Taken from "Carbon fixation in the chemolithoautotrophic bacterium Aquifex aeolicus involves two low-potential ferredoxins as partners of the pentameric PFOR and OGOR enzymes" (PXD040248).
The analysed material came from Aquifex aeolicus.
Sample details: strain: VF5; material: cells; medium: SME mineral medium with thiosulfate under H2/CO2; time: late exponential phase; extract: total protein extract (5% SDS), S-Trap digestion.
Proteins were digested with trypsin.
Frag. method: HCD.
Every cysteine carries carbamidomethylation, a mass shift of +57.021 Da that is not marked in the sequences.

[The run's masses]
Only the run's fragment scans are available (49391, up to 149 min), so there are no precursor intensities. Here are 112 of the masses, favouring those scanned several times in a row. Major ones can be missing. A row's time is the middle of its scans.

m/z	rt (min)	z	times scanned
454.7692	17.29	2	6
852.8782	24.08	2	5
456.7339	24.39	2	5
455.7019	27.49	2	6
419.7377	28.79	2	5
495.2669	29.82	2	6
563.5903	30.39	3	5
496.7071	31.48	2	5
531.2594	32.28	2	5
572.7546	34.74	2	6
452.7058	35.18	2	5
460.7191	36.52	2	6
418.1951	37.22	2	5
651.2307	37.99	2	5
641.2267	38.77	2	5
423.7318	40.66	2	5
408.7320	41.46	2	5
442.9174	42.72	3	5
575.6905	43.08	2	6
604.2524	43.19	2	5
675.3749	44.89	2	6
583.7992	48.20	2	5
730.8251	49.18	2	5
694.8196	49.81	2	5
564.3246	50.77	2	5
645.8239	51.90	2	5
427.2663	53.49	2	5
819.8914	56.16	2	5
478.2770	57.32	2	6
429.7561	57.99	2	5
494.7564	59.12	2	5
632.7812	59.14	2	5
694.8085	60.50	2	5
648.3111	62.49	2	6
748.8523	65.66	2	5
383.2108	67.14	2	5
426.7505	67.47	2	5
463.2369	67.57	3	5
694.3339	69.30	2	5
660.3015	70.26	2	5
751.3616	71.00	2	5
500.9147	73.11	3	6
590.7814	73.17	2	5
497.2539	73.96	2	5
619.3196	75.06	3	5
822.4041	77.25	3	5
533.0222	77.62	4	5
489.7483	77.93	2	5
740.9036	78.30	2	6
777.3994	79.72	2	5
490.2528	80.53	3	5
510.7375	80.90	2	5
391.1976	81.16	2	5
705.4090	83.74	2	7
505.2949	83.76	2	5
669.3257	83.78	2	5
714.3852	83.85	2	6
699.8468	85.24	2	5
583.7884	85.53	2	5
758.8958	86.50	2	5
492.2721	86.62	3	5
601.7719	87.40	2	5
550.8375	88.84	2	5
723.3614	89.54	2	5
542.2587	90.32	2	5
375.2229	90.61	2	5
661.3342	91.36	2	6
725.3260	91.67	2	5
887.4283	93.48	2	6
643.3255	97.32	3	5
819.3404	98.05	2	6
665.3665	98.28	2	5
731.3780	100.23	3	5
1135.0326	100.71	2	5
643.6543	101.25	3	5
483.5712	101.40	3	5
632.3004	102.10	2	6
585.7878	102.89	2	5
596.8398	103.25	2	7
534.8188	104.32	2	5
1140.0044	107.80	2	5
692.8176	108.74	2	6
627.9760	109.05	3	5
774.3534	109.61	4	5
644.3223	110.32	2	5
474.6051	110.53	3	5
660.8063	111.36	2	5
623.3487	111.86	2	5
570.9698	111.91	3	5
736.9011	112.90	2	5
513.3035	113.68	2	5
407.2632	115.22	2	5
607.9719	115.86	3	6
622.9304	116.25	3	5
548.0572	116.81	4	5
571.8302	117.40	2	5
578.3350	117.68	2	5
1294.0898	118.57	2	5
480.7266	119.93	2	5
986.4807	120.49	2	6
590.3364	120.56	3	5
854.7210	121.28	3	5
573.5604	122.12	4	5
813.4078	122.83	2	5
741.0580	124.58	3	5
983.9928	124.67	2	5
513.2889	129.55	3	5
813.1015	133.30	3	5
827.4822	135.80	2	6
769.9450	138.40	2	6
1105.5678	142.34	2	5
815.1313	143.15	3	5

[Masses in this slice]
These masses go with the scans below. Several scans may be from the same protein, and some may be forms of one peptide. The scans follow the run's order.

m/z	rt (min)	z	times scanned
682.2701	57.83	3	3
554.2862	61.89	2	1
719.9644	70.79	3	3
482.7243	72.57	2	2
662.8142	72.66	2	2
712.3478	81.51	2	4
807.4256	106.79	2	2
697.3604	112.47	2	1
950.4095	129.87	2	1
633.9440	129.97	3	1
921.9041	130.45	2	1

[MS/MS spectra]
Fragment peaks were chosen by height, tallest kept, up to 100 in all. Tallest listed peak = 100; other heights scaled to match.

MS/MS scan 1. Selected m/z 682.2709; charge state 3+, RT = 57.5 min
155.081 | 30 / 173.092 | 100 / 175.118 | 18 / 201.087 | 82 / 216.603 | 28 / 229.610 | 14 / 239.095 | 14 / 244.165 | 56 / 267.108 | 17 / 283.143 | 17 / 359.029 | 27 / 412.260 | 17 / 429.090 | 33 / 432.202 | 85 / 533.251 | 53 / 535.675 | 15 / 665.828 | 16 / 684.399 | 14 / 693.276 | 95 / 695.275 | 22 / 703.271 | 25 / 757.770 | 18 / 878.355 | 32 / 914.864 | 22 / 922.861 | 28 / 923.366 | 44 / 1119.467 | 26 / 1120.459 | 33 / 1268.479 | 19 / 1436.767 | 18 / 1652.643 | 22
Fragment matches:
- 173.092: a(2)
- 175.118: y(1)
- 201.087: b(2)
- 216.603: y(3)^2
- 267.108: int. EH
- 432.202: y(3)
- 533.251: y(4)
- 693.276: y(5)
- 703.271: y(11)^2
- 878.355: y(7)
- 922.861: y(14)^2
- 923.366: y(14)^2 13C
- 1268.479: y(10)
Candidate: AEFYEHETCGQCTPCR
Confidence in the match: near certain
Close rivals: -

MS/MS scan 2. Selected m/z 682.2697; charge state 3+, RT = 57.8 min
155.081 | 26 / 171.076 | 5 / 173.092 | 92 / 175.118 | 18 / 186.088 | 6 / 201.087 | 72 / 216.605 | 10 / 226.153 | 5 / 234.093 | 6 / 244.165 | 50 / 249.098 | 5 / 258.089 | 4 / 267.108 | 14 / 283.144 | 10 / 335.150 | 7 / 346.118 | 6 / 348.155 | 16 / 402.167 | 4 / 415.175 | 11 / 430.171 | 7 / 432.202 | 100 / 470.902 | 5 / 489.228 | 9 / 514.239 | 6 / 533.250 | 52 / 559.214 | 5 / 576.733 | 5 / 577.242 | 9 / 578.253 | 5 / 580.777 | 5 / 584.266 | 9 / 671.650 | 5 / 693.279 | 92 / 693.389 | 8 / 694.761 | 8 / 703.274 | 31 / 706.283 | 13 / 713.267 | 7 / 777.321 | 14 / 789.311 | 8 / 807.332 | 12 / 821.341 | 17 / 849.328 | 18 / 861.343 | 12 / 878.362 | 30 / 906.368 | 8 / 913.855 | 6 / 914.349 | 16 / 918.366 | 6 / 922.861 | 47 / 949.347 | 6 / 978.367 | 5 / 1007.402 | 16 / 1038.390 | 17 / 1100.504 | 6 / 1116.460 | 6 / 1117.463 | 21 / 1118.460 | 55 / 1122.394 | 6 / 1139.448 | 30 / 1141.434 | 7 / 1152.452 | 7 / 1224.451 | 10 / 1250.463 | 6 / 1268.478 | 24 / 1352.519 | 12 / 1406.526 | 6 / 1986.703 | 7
Same precursor as scan 1 and at about the same time. Shared peaks include scan 1's y(3), y(3)^2, y(4), y(5), y(7), y(10), y(11)^2 and y(14)^2.
Fragment matches:
- 173.092: a(2)
- 175.118: y(1)
- 186.088: int. GQ
- 201.087: b(2)
- 216.605: y(3)^2
- 249.098: int. EH-18
- 258.089: int. PC
- 267.108: int. EH
- 335.150: y(2)
- 346.118: int. CGQ
- 348.155: b(3)
- 402.167: y(6)-18^2
- 415.175: y(3)-17
- 430.171: int. YEH
- 432.202: y(3)
- 533.250: y(4)
- 559.214: int. YEHE
- 577.242: int. FYEH
- 693.279: y(5)
- 694.761: y(11)-17^2
- 703.274: y(11)^2
- 777.321: b(6)
- 821.341: y(6)
- 849.328: y(13)^2
- 878.362: y(7)
- 906.368: b(7)
- 913.855: y(14)-18^2
- 914.349: y(14)-17^2
- 922.861: y(14)^2
- 978.367: y(15)-18^2
- 1007.402: b(8)
- 1038.390: y(8)
- 1139.448: y(9)
- 1224.451: b(10)
- 1250.463: y(10)-18
- 1268.478: y(10)
- 1352.519: b(11)
Candidate: AEFYEHETCGQCTPCR
Confidence in the match: near certain
Close rivals: -

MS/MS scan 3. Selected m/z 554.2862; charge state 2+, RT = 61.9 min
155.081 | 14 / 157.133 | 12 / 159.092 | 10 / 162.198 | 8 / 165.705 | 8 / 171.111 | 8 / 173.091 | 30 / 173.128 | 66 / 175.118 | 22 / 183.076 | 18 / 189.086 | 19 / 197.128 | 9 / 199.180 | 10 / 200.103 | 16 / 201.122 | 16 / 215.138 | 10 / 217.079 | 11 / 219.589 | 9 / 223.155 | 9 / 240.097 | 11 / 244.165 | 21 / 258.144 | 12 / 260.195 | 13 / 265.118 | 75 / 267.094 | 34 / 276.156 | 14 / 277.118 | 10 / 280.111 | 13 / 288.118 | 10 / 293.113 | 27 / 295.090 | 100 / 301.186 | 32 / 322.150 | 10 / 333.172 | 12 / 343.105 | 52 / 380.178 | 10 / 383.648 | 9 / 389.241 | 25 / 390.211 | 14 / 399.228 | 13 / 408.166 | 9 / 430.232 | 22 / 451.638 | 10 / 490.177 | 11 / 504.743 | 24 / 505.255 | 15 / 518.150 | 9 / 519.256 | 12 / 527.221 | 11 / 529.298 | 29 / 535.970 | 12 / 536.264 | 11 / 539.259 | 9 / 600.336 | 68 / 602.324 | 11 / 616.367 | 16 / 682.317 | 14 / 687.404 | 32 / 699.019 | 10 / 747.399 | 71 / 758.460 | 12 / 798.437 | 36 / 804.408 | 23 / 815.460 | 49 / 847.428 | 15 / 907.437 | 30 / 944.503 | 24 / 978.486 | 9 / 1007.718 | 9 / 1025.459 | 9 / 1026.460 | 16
Fragment matches:
- 258.144: y(2)-18
- 265.118: a(2)
- 276.156: y(2)
- 293.113: b(2)
- 389.241: y(3)
- 399.228: y(7)-18^2
- 616.367: y(5)
- 687.404: y(6)
- 798.437: y(7)-17
- 815.460: y(7)
- 944.503: y(8)
Candidate: YEQANLLEK
Confidence in the match: near certain
Close rivals: -

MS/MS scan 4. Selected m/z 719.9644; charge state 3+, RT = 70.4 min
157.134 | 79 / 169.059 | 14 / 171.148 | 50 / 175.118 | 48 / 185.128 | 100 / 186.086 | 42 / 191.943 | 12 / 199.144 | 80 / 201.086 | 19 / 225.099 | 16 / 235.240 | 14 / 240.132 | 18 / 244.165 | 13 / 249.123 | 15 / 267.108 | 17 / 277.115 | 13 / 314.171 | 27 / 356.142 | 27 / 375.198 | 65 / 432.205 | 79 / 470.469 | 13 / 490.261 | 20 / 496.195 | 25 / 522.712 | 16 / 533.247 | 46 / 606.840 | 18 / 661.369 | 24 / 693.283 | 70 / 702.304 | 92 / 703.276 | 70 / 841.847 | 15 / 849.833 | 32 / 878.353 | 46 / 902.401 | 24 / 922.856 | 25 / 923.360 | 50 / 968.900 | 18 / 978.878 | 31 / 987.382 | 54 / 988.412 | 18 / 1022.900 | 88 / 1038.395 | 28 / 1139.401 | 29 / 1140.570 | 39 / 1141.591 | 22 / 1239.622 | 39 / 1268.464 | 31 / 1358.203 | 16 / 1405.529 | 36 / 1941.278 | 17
Relative to scan 1, this peptide measures about 113.08 Da heavier. Recurring here: scan 1's y(1), y(3), y(4), y(5), y(7), y(10), y(11)^2 and y(14)^2. Moved by the same mass: that scan's b(2) to 314.171 (b(3) here).
Fragment matches:
- 157.134: a(2)
- 175.118: y(1)
- 185.128: b(2)
- 186.086: int. GQ
- 201.086: int. AE
- 249.123: int. EF-28
- 267.108: int. EH
- 277.115: int. EF
- 314.171: b(3)
- 432.205: y(3)
- 533.247: y(4)
- 693.283: y(5)
- 703.276: y(11)^2
- 878.353: y(7)
- 922.856: y(14)^2
- 923.360: y(14)^2 13C
- 978.878: y(15)-17^2
- 987.382: y(15)^2
- 1022.900: y(16)^2
- 1038.395: y(8)
- 1268.464: y(10)
- 1405.529: y(11)
Candidate: IAEFYEHETCGQCTPCR
Confidence in the match: near certain
Close rivals: -

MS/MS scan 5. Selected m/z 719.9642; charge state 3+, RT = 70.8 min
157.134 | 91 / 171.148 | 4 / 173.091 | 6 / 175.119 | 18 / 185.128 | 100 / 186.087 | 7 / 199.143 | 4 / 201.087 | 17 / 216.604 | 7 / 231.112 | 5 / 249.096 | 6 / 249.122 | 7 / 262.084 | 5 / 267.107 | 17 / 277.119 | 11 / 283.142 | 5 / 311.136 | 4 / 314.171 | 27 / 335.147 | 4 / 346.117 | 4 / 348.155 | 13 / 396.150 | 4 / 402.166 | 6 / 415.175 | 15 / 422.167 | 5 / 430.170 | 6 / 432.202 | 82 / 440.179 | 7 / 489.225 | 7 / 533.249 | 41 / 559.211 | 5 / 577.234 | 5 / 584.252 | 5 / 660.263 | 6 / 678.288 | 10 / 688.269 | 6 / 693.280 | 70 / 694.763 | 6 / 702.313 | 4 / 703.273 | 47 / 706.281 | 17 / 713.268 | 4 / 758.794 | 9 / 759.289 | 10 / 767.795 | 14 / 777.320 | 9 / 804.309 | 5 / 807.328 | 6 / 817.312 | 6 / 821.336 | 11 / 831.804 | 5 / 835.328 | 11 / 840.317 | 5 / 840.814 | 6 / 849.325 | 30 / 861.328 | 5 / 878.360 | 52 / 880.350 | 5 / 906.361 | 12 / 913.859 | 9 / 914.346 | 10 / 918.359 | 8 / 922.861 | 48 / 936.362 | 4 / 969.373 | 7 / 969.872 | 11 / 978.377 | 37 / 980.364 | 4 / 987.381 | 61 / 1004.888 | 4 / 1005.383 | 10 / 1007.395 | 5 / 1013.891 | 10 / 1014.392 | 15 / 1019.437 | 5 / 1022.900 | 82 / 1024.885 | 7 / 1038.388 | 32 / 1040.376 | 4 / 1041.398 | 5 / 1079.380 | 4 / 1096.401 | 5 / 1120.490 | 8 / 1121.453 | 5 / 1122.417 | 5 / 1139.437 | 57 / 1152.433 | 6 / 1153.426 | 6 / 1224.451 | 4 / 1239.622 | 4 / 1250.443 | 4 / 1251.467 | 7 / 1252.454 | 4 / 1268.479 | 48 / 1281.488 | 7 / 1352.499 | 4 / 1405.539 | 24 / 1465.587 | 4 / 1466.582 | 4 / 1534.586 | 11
Same precursor as scan 4 and at about the same time. Shared peaks include that scan's y(7), y(8), y(10), y(11), y(11)^2, y(14)^2, y(15)^2 and y(16)^2.
Fragment matches:
- 157.134: a(2)
- 173.091: int. AE-28
- 175.119: y(1)
- 185.128: b(2)
- 186.087: int. GQ
- 201.087: int. AE
- 216.604: y(3)^2
- 249.096: int. EH-18
- 249.122: int. EF-28
- 262.084: int. TC
- 267.107: int. EH
- 277.119: int. EF
- 283.142: int. FY-28
- 311.136: int. FY
- 314.171: b(3)
- 335.147: y(2)
- 346.117: int. CGQ
- 348.155: int. AEF
- 396.150: int. EHE
- 402.166: y(6)-18^2
- 415.175: y(3)-17
- 430.170: int. YEH
- 432.202: y(3)
- 440.179: int. EFY
- 533.249: y(4)
- 559.211: int. YEHE
- 693.280: y(5)
- 694.763: y(11)-17^2
- 703.273: y(11)^2
- 758.794: y(12)-18^2
- 759.289: y(12)-18^2 13C
- 767.795: y(12)^2
- 804.309: y(6)-17
- 821.336: y(6)
- 840.317: y(13)-18^2
- 840.814: y(13)-17^2
- 849.325: y(13)^2
- 861.328: y(7)-17
- 878.360: y(7)
- 913.859: y(14)-18^2
- 914.346: y(14)-17^2
- 922.861: y(14)^2
- 978.377: y(15)-18^2
- 987.381: y(15)^2
- 1013.891: y(16)-18^2
- 1014.392: y(16)-17^2
- 1019.437: b(8)
- 1022.900: y(16)^2
- 1038.388: y(8)
- 1120.490: b(9)
- 1122.417: y(9)-17
- 1139.437: y(9)
- 1268.479: y(10)
- 1405.539: y(11)
- 1534.586: y(12)
Candidate: IAEFYEHETCGQCTPCR
Confidence in the match: near certain
Close rivals: -

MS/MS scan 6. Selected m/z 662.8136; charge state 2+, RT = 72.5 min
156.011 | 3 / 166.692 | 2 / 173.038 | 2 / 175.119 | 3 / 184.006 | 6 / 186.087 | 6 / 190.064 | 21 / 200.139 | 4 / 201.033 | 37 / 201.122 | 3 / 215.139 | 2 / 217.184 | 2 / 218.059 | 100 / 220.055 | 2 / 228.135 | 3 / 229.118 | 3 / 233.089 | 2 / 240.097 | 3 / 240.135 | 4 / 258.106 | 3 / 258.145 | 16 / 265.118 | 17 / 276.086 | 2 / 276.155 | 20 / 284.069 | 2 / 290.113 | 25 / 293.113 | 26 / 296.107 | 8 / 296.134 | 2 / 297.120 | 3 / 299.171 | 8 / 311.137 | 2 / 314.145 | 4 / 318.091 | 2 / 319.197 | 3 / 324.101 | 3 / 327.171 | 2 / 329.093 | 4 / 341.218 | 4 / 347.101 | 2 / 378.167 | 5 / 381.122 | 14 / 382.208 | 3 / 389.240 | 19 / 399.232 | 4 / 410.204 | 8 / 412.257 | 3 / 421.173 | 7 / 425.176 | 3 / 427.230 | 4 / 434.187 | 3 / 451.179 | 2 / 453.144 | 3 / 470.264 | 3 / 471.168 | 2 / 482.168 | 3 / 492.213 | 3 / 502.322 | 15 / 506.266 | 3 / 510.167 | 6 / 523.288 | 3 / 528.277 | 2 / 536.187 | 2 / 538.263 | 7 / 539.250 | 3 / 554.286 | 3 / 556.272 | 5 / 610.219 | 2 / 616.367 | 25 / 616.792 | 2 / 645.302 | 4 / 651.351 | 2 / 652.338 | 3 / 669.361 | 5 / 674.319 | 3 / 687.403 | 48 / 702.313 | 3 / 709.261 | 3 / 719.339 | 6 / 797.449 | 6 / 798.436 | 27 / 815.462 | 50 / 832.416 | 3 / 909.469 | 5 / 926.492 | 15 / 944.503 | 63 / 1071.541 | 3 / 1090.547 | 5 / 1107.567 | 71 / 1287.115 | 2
Compared with scan 3, this peptide measures about 217.05 Da heavier. The peaks in common include scan 3's y(2), y(3), y(5), y(6), y(7) and y(8). Moved by the same mass: scan 3's b(2) to 510.167 (b(4) here).
Fragment matches:
- 186.087: int. AN
- 190.064: a(2)
- 200.139: int. NL-28
- 218.059: b(2)
- 228.135: int. NL
- 240.097: int. EQ-18
- 258.106: int. EQ
- 258.145: y(2)-18
- 265.118: int. YE-28
- 276.155: y(2)
- 293.113: int. YE
- 296.107: int. CY-28
- 299.171: int. ANL
- 314.145: int. QAN
- 324.101: int. CY
- 341.218: int. NLL
- 381.122: b(3)
- 389.240: y(3)
- 399.232: y(7)-18^2
- 412.257: int. ANLL
- 421.173: int. YEQ
- 427.230: int. QANL
- 453.144: int. CYE
- 470.264: int. NLLE
- 482.168: a(4)
- 502.322: y(4)
- 510.167: b(4)
- 554.286: y(9)^2
- 616.367: y(5)
- 687.403: y(6)
- 709.261: b(6)
- 797.449: y(7)-18
- 798.436: y(7)-17
- 815.462: y(7)
- 926.492: y(8)-18
- 944.503: y(8)
- 1090.547: y(9)-17
- 1107.567: y(9)
Candidate: GCYEQANLLEK
Confidence in the match: near certain
Close rivals: -

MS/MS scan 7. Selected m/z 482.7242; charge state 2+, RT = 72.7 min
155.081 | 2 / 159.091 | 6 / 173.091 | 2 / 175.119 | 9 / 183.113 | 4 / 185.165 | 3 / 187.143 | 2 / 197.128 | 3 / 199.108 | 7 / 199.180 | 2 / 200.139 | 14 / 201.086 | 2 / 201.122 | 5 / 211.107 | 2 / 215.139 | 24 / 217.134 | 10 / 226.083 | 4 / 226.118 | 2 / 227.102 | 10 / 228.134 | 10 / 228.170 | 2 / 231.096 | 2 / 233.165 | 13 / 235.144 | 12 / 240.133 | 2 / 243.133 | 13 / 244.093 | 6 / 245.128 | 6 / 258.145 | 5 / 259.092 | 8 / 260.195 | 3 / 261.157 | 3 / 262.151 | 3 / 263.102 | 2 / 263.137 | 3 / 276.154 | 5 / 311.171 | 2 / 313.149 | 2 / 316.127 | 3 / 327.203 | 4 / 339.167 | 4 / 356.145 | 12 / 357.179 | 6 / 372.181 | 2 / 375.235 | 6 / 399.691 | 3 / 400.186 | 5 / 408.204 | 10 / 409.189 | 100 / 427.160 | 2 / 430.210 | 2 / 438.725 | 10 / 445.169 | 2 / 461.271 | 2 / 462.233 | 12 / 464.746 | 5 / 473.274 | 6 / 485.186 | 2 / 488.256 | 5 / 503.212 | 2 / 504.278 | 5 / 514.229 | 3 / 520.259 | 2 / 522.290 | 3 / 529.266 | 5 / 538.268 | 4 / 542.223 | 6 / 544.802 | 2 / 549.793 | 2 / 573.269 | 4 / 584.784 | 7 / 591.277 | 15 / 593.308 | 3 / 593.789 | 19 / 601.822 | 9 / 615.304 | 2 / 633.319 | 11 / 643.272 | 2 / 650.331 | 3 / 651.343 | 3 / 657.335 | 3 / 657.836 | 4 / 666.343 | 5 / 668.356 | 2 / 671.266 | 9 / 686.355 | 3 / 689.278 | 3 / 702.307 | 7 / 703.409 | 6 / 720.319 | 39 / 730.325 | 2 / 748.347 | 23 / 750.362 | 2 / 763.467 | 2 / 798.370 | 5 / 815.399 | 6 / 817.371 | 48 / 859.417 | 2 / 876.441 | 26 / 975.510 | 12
Fragment matches:
- 159.091: immonium W
- 217.134: a(2)
- 245.128: b(2)
- 258.145: y(2)-18
- 276.154: y(2)
- 356.145: int. PEE
- 400.186: y(6)-18^2
- 409.189: y(6)^2
- 427.160: int. EEW-18
- 445.169: int. EEW
- 462.233: y(3)
- 503.212: b(4)
- 542.223: int. PEEW
- 573.269: y(4)-18
- 591.277: y(4)
- 671.266: int. PEEWE
- 702.307: y(5)-18
- 720.319: y(5)
- 817.371: y(6)
Candidate: FPEEWEK
Confidence in the match: near certain
Close rivals: -

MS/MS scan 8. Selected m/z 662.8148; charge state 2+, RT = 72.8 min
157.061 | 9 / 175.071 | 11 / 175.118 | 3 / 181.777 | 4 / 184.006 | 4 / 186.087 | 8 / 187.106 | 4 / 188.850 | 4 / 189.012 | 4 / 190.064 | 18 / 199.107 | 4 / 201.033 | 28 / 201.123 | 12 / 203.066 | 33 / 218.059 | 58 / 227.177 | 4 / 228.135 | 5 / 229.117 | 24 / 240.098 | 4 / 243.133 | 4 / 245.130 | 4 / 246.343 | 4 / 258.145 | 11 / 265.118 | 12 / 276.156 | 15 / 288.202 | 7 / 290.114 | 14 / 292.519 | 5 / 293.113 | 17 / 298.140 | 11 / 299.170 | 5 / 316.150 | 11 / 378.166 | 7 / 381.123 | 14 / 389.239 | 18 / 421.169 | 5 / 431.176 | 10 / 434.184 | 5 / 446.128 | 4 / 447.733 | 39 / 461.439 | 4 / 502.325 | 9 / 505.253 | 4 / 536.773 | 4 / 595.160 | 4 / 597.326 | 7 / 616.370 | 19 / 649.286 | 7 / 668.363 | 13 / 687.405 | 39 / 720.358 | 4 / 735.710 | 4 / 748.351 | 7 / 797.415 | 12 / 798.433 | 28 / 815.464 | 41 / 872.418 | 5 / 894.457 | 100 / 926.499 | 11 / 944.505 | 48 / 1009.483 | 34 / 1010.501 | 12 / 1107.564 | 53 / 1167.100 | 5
The same precursor as scan 6 and at about the same time. Recurring here: that scan's y(2), y(3), y(4), y(5), y(6), y(7), y(8) and y(9).
Fragment matches:
- 186.087: int. AN
- 190.064: a(2)
- 218.059: b(2)
- 227.177: int. LL
- 228.135: int. NL
- 243.133: int. LE
- 258.145: y(2)-18
- 265.118: int. YE-28
- 276.156: y(2)
- 293.113: int. YE
- 299.170: int. ANL
- 381.123: b(3)
- 389.239: y(3)
- 502.325: y(4)
- 616.370: y(5)
- 687.405: y(6)
- 798.433: y(7)-17
- 815.464: y(7)
- 926.499: y(8)-18
- 944.505: y(8)
- 1107.564: y(9)
Candidate: GCYEQANLLEK
Confidence in the match: near certain
Close rivals: -

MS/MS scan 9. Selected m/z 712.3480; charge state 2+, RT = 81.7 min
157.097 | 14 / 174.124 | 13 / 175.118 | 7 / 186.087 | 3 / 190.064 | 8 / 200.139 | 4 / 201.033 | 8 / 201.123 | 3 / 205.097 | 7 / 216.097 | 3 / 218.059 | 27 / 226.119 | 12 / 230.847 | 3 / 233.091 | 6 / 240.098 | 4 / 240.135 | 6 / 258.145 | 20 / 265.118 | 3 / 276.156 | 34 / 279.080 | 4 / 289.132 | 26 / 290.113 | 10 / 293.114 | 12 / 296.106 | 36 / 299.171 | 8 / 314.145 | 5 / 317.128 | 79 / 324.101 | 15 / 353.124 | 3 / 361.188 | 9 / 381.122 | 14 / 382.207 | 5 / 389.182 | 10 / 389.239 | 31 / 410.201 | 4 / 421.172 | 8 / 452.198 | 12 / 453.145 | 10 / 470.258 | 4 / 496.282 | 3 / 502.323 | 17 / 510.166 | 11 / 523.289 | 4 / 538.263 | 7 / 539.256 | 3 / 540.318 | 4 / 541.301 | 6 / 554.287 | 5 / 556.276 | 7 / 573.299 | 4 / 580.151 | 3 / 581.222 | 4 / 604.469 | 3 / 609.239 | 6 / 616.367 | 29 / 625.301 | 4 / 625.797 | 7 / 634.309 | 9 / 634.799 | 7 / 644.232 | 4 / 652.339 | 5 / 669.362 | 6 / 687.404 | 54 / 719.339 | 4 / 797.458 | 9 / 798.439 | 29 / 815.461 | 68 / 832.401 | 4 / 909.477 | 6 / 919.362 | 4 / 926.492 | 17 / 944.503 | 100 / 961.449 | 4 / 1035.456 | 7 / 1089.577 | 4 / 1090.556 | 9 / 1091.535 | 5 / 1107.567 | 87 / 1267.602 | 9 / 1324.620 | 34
Against scan 8, the neutral mass is about 99.07 Da heavier. The peaks in common include scan 8's y(2), y(3), y(4), y(5), y(6), y(7), y(8) and y(9). Shifted by that mass: that scan's b(2) to 317.128 (b(3) here).
Fragment matches:
- 157.097: b(2)
- 186.087: int. AN
- 190.064: int. GC-28
- 218.059: int. GC
- 258.145: y(2)-18
- 265.118: int. YE-28
- 276.156: y(2)
- 289.132: a(3)
- 293.114: int. YE
- 296.106: int. CY-28
- 299.171: int. ANL
- 314.145: int. QAN
- 317.128: b(3)
- 324.101: int. CY
- 381.122: int. GCY
- 389.239: y(3)
- 421.172: int. YEQ
- 453.145: int. CYE
- 470.258: int. NLLE
- 502.323: y(4)
- 510.166: int. GCYE
- 554.287: y(9)^2
- 609.239: b(5)
- 616.367: y(5)
- 625.301: y(10)-18^2
- 634.309: y(10)^2
- 687.404: y(6)
- 797.458: y(7)-18
- 798.439: y(7)-17
- 815.461: y(7)
- 926.492: y(8)-18
- 944.503: y(8)
- 1035.456: b(9)
- 1107.567: y(9)
- 1267.602: y(10)
- 1324.620: y(11)
Candidate: VGCYEQANLLEK
Confidence in the match: near certain
Close rivals: -

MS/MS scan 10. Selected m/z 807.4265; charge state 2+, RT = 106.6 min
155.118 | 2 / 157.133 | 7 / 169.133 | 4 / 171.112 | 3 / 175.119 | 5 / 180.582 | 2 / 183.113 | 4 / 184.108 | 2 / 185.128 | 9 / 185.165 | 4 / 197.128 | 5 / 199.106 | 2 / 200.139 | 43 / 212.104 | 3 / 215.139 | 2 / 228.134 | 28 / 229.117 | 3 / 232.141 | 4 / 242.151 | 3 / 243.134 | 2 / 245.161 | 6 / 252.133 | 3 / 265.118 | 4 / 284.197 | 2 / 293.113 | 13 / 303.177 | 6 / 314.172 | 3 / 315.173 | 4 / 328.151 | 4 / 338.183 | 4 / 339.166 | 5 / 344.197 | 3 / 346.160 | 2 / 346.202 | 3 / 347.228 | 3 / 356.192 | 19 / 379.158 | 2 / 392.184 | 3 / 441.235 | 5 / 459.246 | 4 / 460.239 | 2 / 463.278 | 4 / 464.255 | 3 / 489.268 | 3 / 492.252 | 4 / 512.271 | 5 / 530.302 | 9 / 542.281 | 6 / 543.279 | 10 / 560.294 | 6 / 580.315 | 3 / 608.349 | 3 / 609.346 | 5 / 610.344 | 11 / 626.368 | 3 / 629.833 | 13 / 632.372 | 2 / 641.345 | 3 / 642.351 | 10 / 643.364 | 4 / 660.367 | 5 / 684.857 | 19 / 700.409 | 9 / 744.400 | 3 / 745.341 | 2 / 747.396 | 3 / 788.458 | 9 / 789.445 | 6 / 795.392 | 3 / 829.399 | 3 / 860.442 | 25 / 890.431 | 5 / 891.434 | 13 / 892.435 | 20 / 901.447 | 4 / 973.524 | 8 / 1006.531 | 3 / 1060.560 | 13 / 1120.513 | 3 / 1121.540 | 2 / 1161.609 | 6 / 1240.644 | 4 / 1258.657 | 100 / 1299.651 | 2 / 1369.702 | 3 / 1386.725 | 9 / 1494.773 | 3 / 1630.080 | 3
Fragment matches:
- 171.112: int. GL
- 175.119: y(1)
- 199.106: int. PT
- 200.139: a(2)
- 228.134: b(2)
- 232.141: y(2)
- 242.151: int. IQ
- 303.177: y(3)
- 338.183: b(3)-18
- 339.166: b(3)-17
- 356.192: b(3)
- 530.302: y(6)
- 626.368: y(7)-17
- 629.833: y(13)^2
- 684.857: y(14)-18^2
- 700.409: y(8)
- 860.442: y(9)
- 973.524: y(10)
- 1060.560: y(11)
- 1161.609: y(12)
- 1240.644: y(13)-18
- 1258.657: y(13)
- 1369.702: y(14)-17
- 1386.725: y(14)
Candidate: NIQPTSICGLGAVAGR
Confidence in the match: near certain
Close rivals: -

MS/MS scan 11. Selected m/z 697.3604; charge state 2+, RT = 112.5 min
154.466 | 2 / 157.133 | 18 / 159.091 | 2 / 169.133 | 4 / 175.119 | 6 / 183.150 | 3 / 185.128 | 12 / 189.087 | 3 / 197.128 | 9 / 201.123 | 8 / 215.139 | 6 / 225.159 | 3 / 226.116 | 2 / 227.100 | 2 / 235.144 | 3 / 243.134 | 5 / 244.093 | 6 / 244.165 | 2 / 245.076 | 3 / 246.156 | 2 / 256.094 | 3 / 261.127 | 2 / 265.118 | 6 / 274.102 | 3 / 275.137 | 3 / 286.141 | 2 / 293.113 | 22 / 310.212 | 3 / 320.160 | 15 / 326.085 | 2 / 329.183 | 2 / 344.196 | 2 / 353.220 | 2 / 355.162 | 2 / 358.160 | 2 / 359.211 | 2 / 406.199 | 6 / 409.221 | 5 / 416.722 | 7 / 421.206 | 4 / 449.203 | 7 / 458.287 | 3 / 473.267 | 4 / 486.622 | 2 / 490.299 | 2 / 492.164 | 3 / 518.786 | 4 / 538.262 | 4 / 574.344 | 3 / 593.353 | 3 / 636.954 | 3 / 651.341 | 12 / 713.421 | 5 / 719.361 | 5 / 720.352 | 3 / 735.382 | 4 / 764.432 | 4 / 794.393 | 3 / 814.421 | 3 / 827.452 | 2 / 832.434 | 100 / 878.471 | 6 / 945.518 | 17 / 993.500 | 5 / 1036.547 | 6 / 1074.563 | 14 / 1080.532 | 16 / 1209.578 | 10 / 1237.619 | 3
Fragment matches:
- 175.119: y(1)
- 197.128: int. TL-18
- 215.139: int. TL
- 243.134: int. EL
- 265.118: int. YE-28
- 293.113: int. YE
- 320.160: b(3)
- 406.199: int. YEL
- 416.722: y(7)^2
- 421.206: a(4)
- 449.203: b(4)
- 473.267: y(8)^2
- 490.299: y(4)
- 735.382: y(6)
- 814.421: y(7)-18
- 832.434: y(7)
- 945.518: y(8)
- 1074.563: y(9)
- 1237.619: y(10)
Candidate: GVYELPMNTTLR
Confidence in the match: near certain
Close rivals: -

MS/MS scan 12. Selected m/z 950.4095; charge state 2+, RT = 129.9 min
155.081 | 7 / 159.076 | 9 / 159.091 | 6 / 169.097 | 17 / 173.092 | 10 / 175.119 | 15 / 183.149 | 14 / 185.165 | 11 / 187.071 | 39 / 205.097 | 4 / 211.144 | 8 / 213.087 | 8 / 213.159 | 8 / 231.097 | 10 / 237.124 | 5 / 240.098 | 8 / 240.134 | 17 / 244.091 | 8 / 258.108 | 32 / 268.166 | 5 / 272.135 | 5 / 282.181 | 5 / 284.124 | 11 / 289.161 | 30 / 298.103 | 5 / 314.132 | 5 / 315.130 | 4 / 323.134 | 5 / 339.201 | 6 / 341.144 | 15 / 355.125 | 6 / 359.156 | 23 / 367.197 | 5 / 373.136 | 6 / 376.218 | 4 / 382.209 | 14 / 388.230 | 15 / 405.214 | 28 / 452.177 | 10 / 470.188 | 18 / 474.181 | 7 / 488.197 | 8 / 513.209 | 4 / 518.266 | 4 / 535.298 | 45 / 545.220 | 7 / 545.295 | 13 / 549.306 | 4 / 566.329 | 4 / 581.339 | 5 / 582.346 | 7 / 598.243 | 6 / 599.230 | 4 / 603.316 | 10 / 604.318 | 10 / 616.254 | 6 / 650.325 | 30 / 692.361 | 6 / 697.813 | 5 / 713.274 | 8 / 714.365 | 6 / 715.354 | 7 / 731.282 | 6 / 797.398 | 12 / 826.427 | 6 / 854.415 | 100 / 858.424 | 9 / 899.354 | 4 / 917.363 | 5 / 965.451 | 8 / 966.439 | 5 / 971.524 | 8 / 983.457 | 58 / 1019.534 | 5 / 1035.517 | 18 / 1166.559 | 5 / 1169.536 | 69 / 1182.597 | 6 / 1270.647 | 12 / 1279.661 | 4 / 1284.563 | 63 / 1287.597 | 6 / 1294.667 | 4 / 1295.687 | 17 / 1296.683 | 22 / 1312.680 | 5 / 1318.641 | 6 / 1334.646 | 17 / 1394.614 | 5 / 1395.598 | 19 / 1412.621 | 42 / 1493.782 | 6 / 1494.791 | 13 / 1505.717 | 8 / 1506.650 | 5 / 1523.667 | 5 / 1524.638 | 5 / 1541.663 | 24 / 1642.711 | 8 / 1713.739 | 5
Fragment matches:
- 155.081: int. AT-18
- 159.076: a(2)
- 159.091: immonium W
- 173.092: int. AT
- 175.119: y(1)
- 187.071: b(2)
- 205.097: int. GF
- 213.087: int. TE-18
- 231.097: int. TE
- 240.098: b(3)-18
- 244.091: int. QD
- 258.108: b(3)
- 272.135: y(2)-17
- 289.161: y(2)
- 341.144: b(4)-18
- 355.125: int. EQD-18
- 359.156: b(4)
- 373.136: int. EQD
- 388.230: y(3)
- 470.188: b(5)-18
- 474.181: int. TEQD
- 488.197: b(5)
- 518.266: y(4)-17
- 535.298: y(4)
- 598.243: b(6)-18
- 599.230: b(6)-17
- 616.254: b(6)
- 650.325: y(5)
- 697.813: y(11)-18^2
- 713.274: b(7)-18
- 731.282: b(7)
- 797.398: y(6)
- 854.415: y(7)
- 899.354: b(8)-18
- 917.363: b(8)
- 965.451: y(8)-18
- 966.439: y(8)-17
- 983.457: y(8)
- 1169.536: y(9)
- 1284.563: y(10)
- 1394.614: y(11)-18
- 1395.598: y(11)-17
- 1412.621: y(11)
- 1524.638: y(12)-17
- 1541.663: y(12)
- 1642.711: y(13)
- 1713.739: y(14)
Candidate: GEATEQDWEGFDFVNR
Confidence in the match: near certain
Close rivals: -

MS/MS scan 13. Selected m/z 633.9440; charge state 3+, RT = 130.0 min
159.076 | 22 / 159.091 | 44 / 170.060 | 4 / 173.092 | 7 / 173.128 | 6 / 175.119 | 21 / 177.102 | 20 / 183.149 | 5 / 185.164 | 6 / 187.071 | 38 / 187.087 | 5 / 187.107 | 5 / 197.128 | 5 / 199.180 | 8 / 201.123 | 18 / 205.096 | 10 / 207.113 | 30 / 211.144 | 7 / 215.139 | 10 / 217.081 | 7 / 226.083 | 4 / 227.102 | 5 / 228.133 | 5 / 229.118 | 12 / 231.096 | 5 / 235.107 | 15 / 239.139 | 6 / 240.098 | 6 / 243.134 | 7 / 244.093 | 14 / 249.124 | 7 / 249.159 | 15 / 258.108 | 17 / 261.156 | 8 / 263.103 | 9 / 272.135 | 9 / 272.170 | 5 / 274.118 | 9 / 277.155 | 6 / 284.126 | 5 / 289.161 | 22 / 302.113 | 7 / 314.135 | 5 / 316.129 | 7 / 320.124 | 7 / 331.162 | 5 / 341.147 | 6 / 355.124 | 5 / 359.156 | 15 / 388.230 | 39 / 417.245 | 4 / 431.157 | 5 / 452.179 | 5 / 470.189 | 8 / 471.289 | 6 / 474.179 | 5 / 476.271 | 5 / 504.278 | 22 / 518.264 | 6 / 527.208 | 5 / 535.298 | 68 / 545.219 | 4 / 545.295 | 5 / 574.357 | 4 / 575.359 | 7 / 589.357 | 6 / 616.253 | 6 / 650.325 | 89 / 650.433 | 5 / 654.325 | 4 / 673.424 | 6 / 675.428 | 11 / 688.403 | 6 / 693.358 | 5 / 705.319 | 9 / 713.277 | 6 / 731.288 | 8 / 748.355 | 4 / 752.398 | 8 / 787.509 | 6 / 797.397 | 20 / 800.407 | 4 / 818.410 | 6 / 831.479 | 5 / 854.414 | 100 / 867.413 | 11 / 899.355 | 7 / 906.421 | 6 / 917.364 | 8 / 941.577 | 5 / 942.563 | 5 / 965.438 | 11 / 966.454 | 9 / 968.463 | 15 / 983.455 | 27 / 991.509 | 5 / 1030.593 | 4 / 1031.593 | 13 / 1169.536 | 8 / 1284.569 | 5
The same neutral mass as scan 12, in a different charge state and at about the same time. Shared peaks include that scan's y(3), y(4), y(5), y(6), y(7), y(8), y(9) and y(10).
Fragment matches:
- 159.076: a(2)
- 159.091: immonium W
- 173.092: int. AT
- 175.119: y(1)
- 177.102: int. GF-28
- 187.071: b(2)
- 205.096: int. GF
- 231.096: int. TE
- 235.107: int. FD-28
- 240.098: b(3)-18
- 244.093: int. QD
- 258.108: b(3)
- 263.103: int. FD
- 272.135: y(2)-17
- 274.118: int. DW-28
- 289.161: y(2)
- 302.113: int. DW
- 316.129: int. WE
- 320.124: int. GFD
- 331.162: a(4)
- 341.147: b(4)-18
- 359.156: b(4)
- 388.230: y(3)
- 431.157: int. DWE
- 470.189: b(5)-18
- 474.179: int. TEQD
- 535.298: y(4)
- 616.253: b(6)
- 650.325: y(5)
- 713.277: b(7)-18
- 731.288: b(7)
- 797.397: y(6)
- 854.414: y(7)
- 899.355: b(8)-18
- 917.364: b(8)
- 965.438: y(8)-18
- 983.455: y(8)
- 1169.536: y(9)
- 1284.569: y(10)
Candidate: GEATEQDWEGFDFVNR
Confidence in the match: near certain
Close rivals: -
Further peaks fit a co-eluting peptide: LYGAGQDLLTDTFSGNVK/3 at m/z 633.65, with b(2) 277.155, y(4) 417.245, y(5) 504.278, b(7) 705.319, y(7) 752.398, y(9) 968.463

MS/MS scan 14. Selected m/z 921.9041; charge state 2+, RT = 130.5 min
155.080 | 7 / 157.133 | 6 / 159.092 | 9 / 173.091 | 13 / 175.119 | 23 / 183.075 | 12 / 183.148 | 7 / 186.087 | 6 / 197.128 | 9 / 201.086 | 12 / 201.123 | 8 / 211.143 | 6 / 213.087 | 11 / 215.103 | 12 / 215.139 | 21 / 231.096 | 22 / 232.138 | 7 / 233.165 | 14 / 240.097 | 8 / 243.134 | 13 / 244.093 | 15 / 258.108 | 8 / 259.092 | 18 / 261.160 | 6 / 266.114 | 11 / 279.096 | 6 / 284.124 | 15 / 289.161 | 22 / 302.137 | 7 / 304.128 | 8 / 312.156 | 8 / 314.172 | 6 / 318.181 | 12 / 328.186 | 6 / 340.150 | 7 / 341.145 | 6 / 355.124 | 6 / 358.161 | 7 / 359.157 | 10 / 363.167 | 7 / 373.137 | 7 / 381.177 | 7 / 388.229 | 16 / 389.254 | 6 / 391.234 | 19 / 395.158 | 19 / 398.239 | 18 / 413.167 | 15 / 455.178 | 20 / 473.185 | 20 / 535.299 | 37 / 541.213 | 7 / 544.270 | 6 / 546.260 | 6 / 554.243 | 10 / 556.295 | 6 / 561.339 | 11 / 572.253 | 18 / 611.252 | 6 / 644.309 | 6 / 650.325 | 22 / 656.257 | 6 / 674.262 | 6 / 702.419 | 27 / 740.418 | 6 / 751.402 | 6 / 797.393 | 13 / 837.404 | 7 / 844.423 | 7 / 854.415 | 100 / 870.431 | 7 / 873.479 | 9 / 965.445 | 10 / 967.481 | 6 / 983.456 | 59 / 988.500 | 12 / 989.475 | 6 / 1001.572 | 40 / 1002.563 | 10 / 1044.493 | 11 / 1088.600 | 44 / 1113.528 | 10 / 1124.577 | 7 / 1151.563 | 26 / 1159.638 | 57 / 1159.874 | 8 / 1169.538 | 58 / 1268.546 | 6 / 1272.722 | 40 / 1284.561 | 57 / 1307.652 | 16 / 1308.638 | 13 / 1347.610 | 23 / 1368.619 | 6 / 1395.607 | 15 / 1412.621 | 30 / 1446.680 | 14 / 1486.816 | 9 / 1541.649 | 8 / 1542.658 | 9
Compared with scan 12, this peptide measures about 57.01 Da lighter. Recurring here: scan 12's y(5), y(6), y(7), y(8), y(9), y(10), y(11) and y(12). Shifted by that mass: scan 12's b(4) to 302.137 (b(3) here), b(7) to 674.262 (b(6) here).
Fragment matches:
- 159.092: immonium W
- 173.091: a(2)
- 175.119: y(1)
- 183.075: b(2)-18
- 201.086: b(2)
- 284.124: b(3)-18
- 289.161: y(2)
- 302.137: b(3)
- 341.145: int. TEQ-18
- 355.124: int. EQD-18
- 359.157: int. TEQ
- 373.137: int. EQD
- 388.229: y(3)
- 413.167: b(4)-18
- 535.299: y(4)
- 650.325: y(5)
- 656.257: b(6)-18
- 674.262: b(6)
- 797.393: y(6)
- 854.415: y(7)
- 965.445: y(8)-18
- 983.456: y(8)
- 1169.538: y(9)
- 1284.561: y(10)
- 1395.607: y(11)-17
- 1412.621: y(11)
- 1541.649: y(12)
- 1542.658: y(12) 13C
Candidate: EATEQDWEGFDFVNR
Confidence in the match: near certain
Close rivals: -

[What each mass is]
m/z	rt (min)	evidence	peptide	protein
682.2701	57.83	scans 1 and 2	AEFYEHETCGQCTPCR	nuoF
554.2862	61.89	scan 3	YEQANLLEK	nuoF
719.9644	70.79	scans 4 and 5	IAEFYEHETCGQCTPCR	nuoF
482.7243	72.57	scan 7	FPEEWEK	nuoF
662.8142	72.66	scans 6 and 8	GCYEQANLLEK	nuoF
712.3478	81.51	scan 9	VGCYEQANLLEK	nuoF
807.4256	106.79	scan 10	NIQPTSICGLGAVAGR	nuoF
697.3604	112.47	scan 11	GVYELPMNTTLR	nuoF
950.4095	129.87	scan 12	GEATEQDWEGFDFVNR	nuoF
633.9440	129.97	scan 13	GEATEQDWEGFDFVNR	nuoF
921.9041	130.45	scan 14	EATEQDWEGFDFVNR	nuoF

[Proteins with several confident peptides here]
- Scans 1, 2, 3, 4, 5, 6, 7, 8, 9, 10, 11, 12, 13 and 14: 10 peptides of NADH-quinone oxidoreductase subunit F (nuoF, O66841). These scans cover residues 262-273, 338-366, 370-401 and 410-416 of its 426 residues.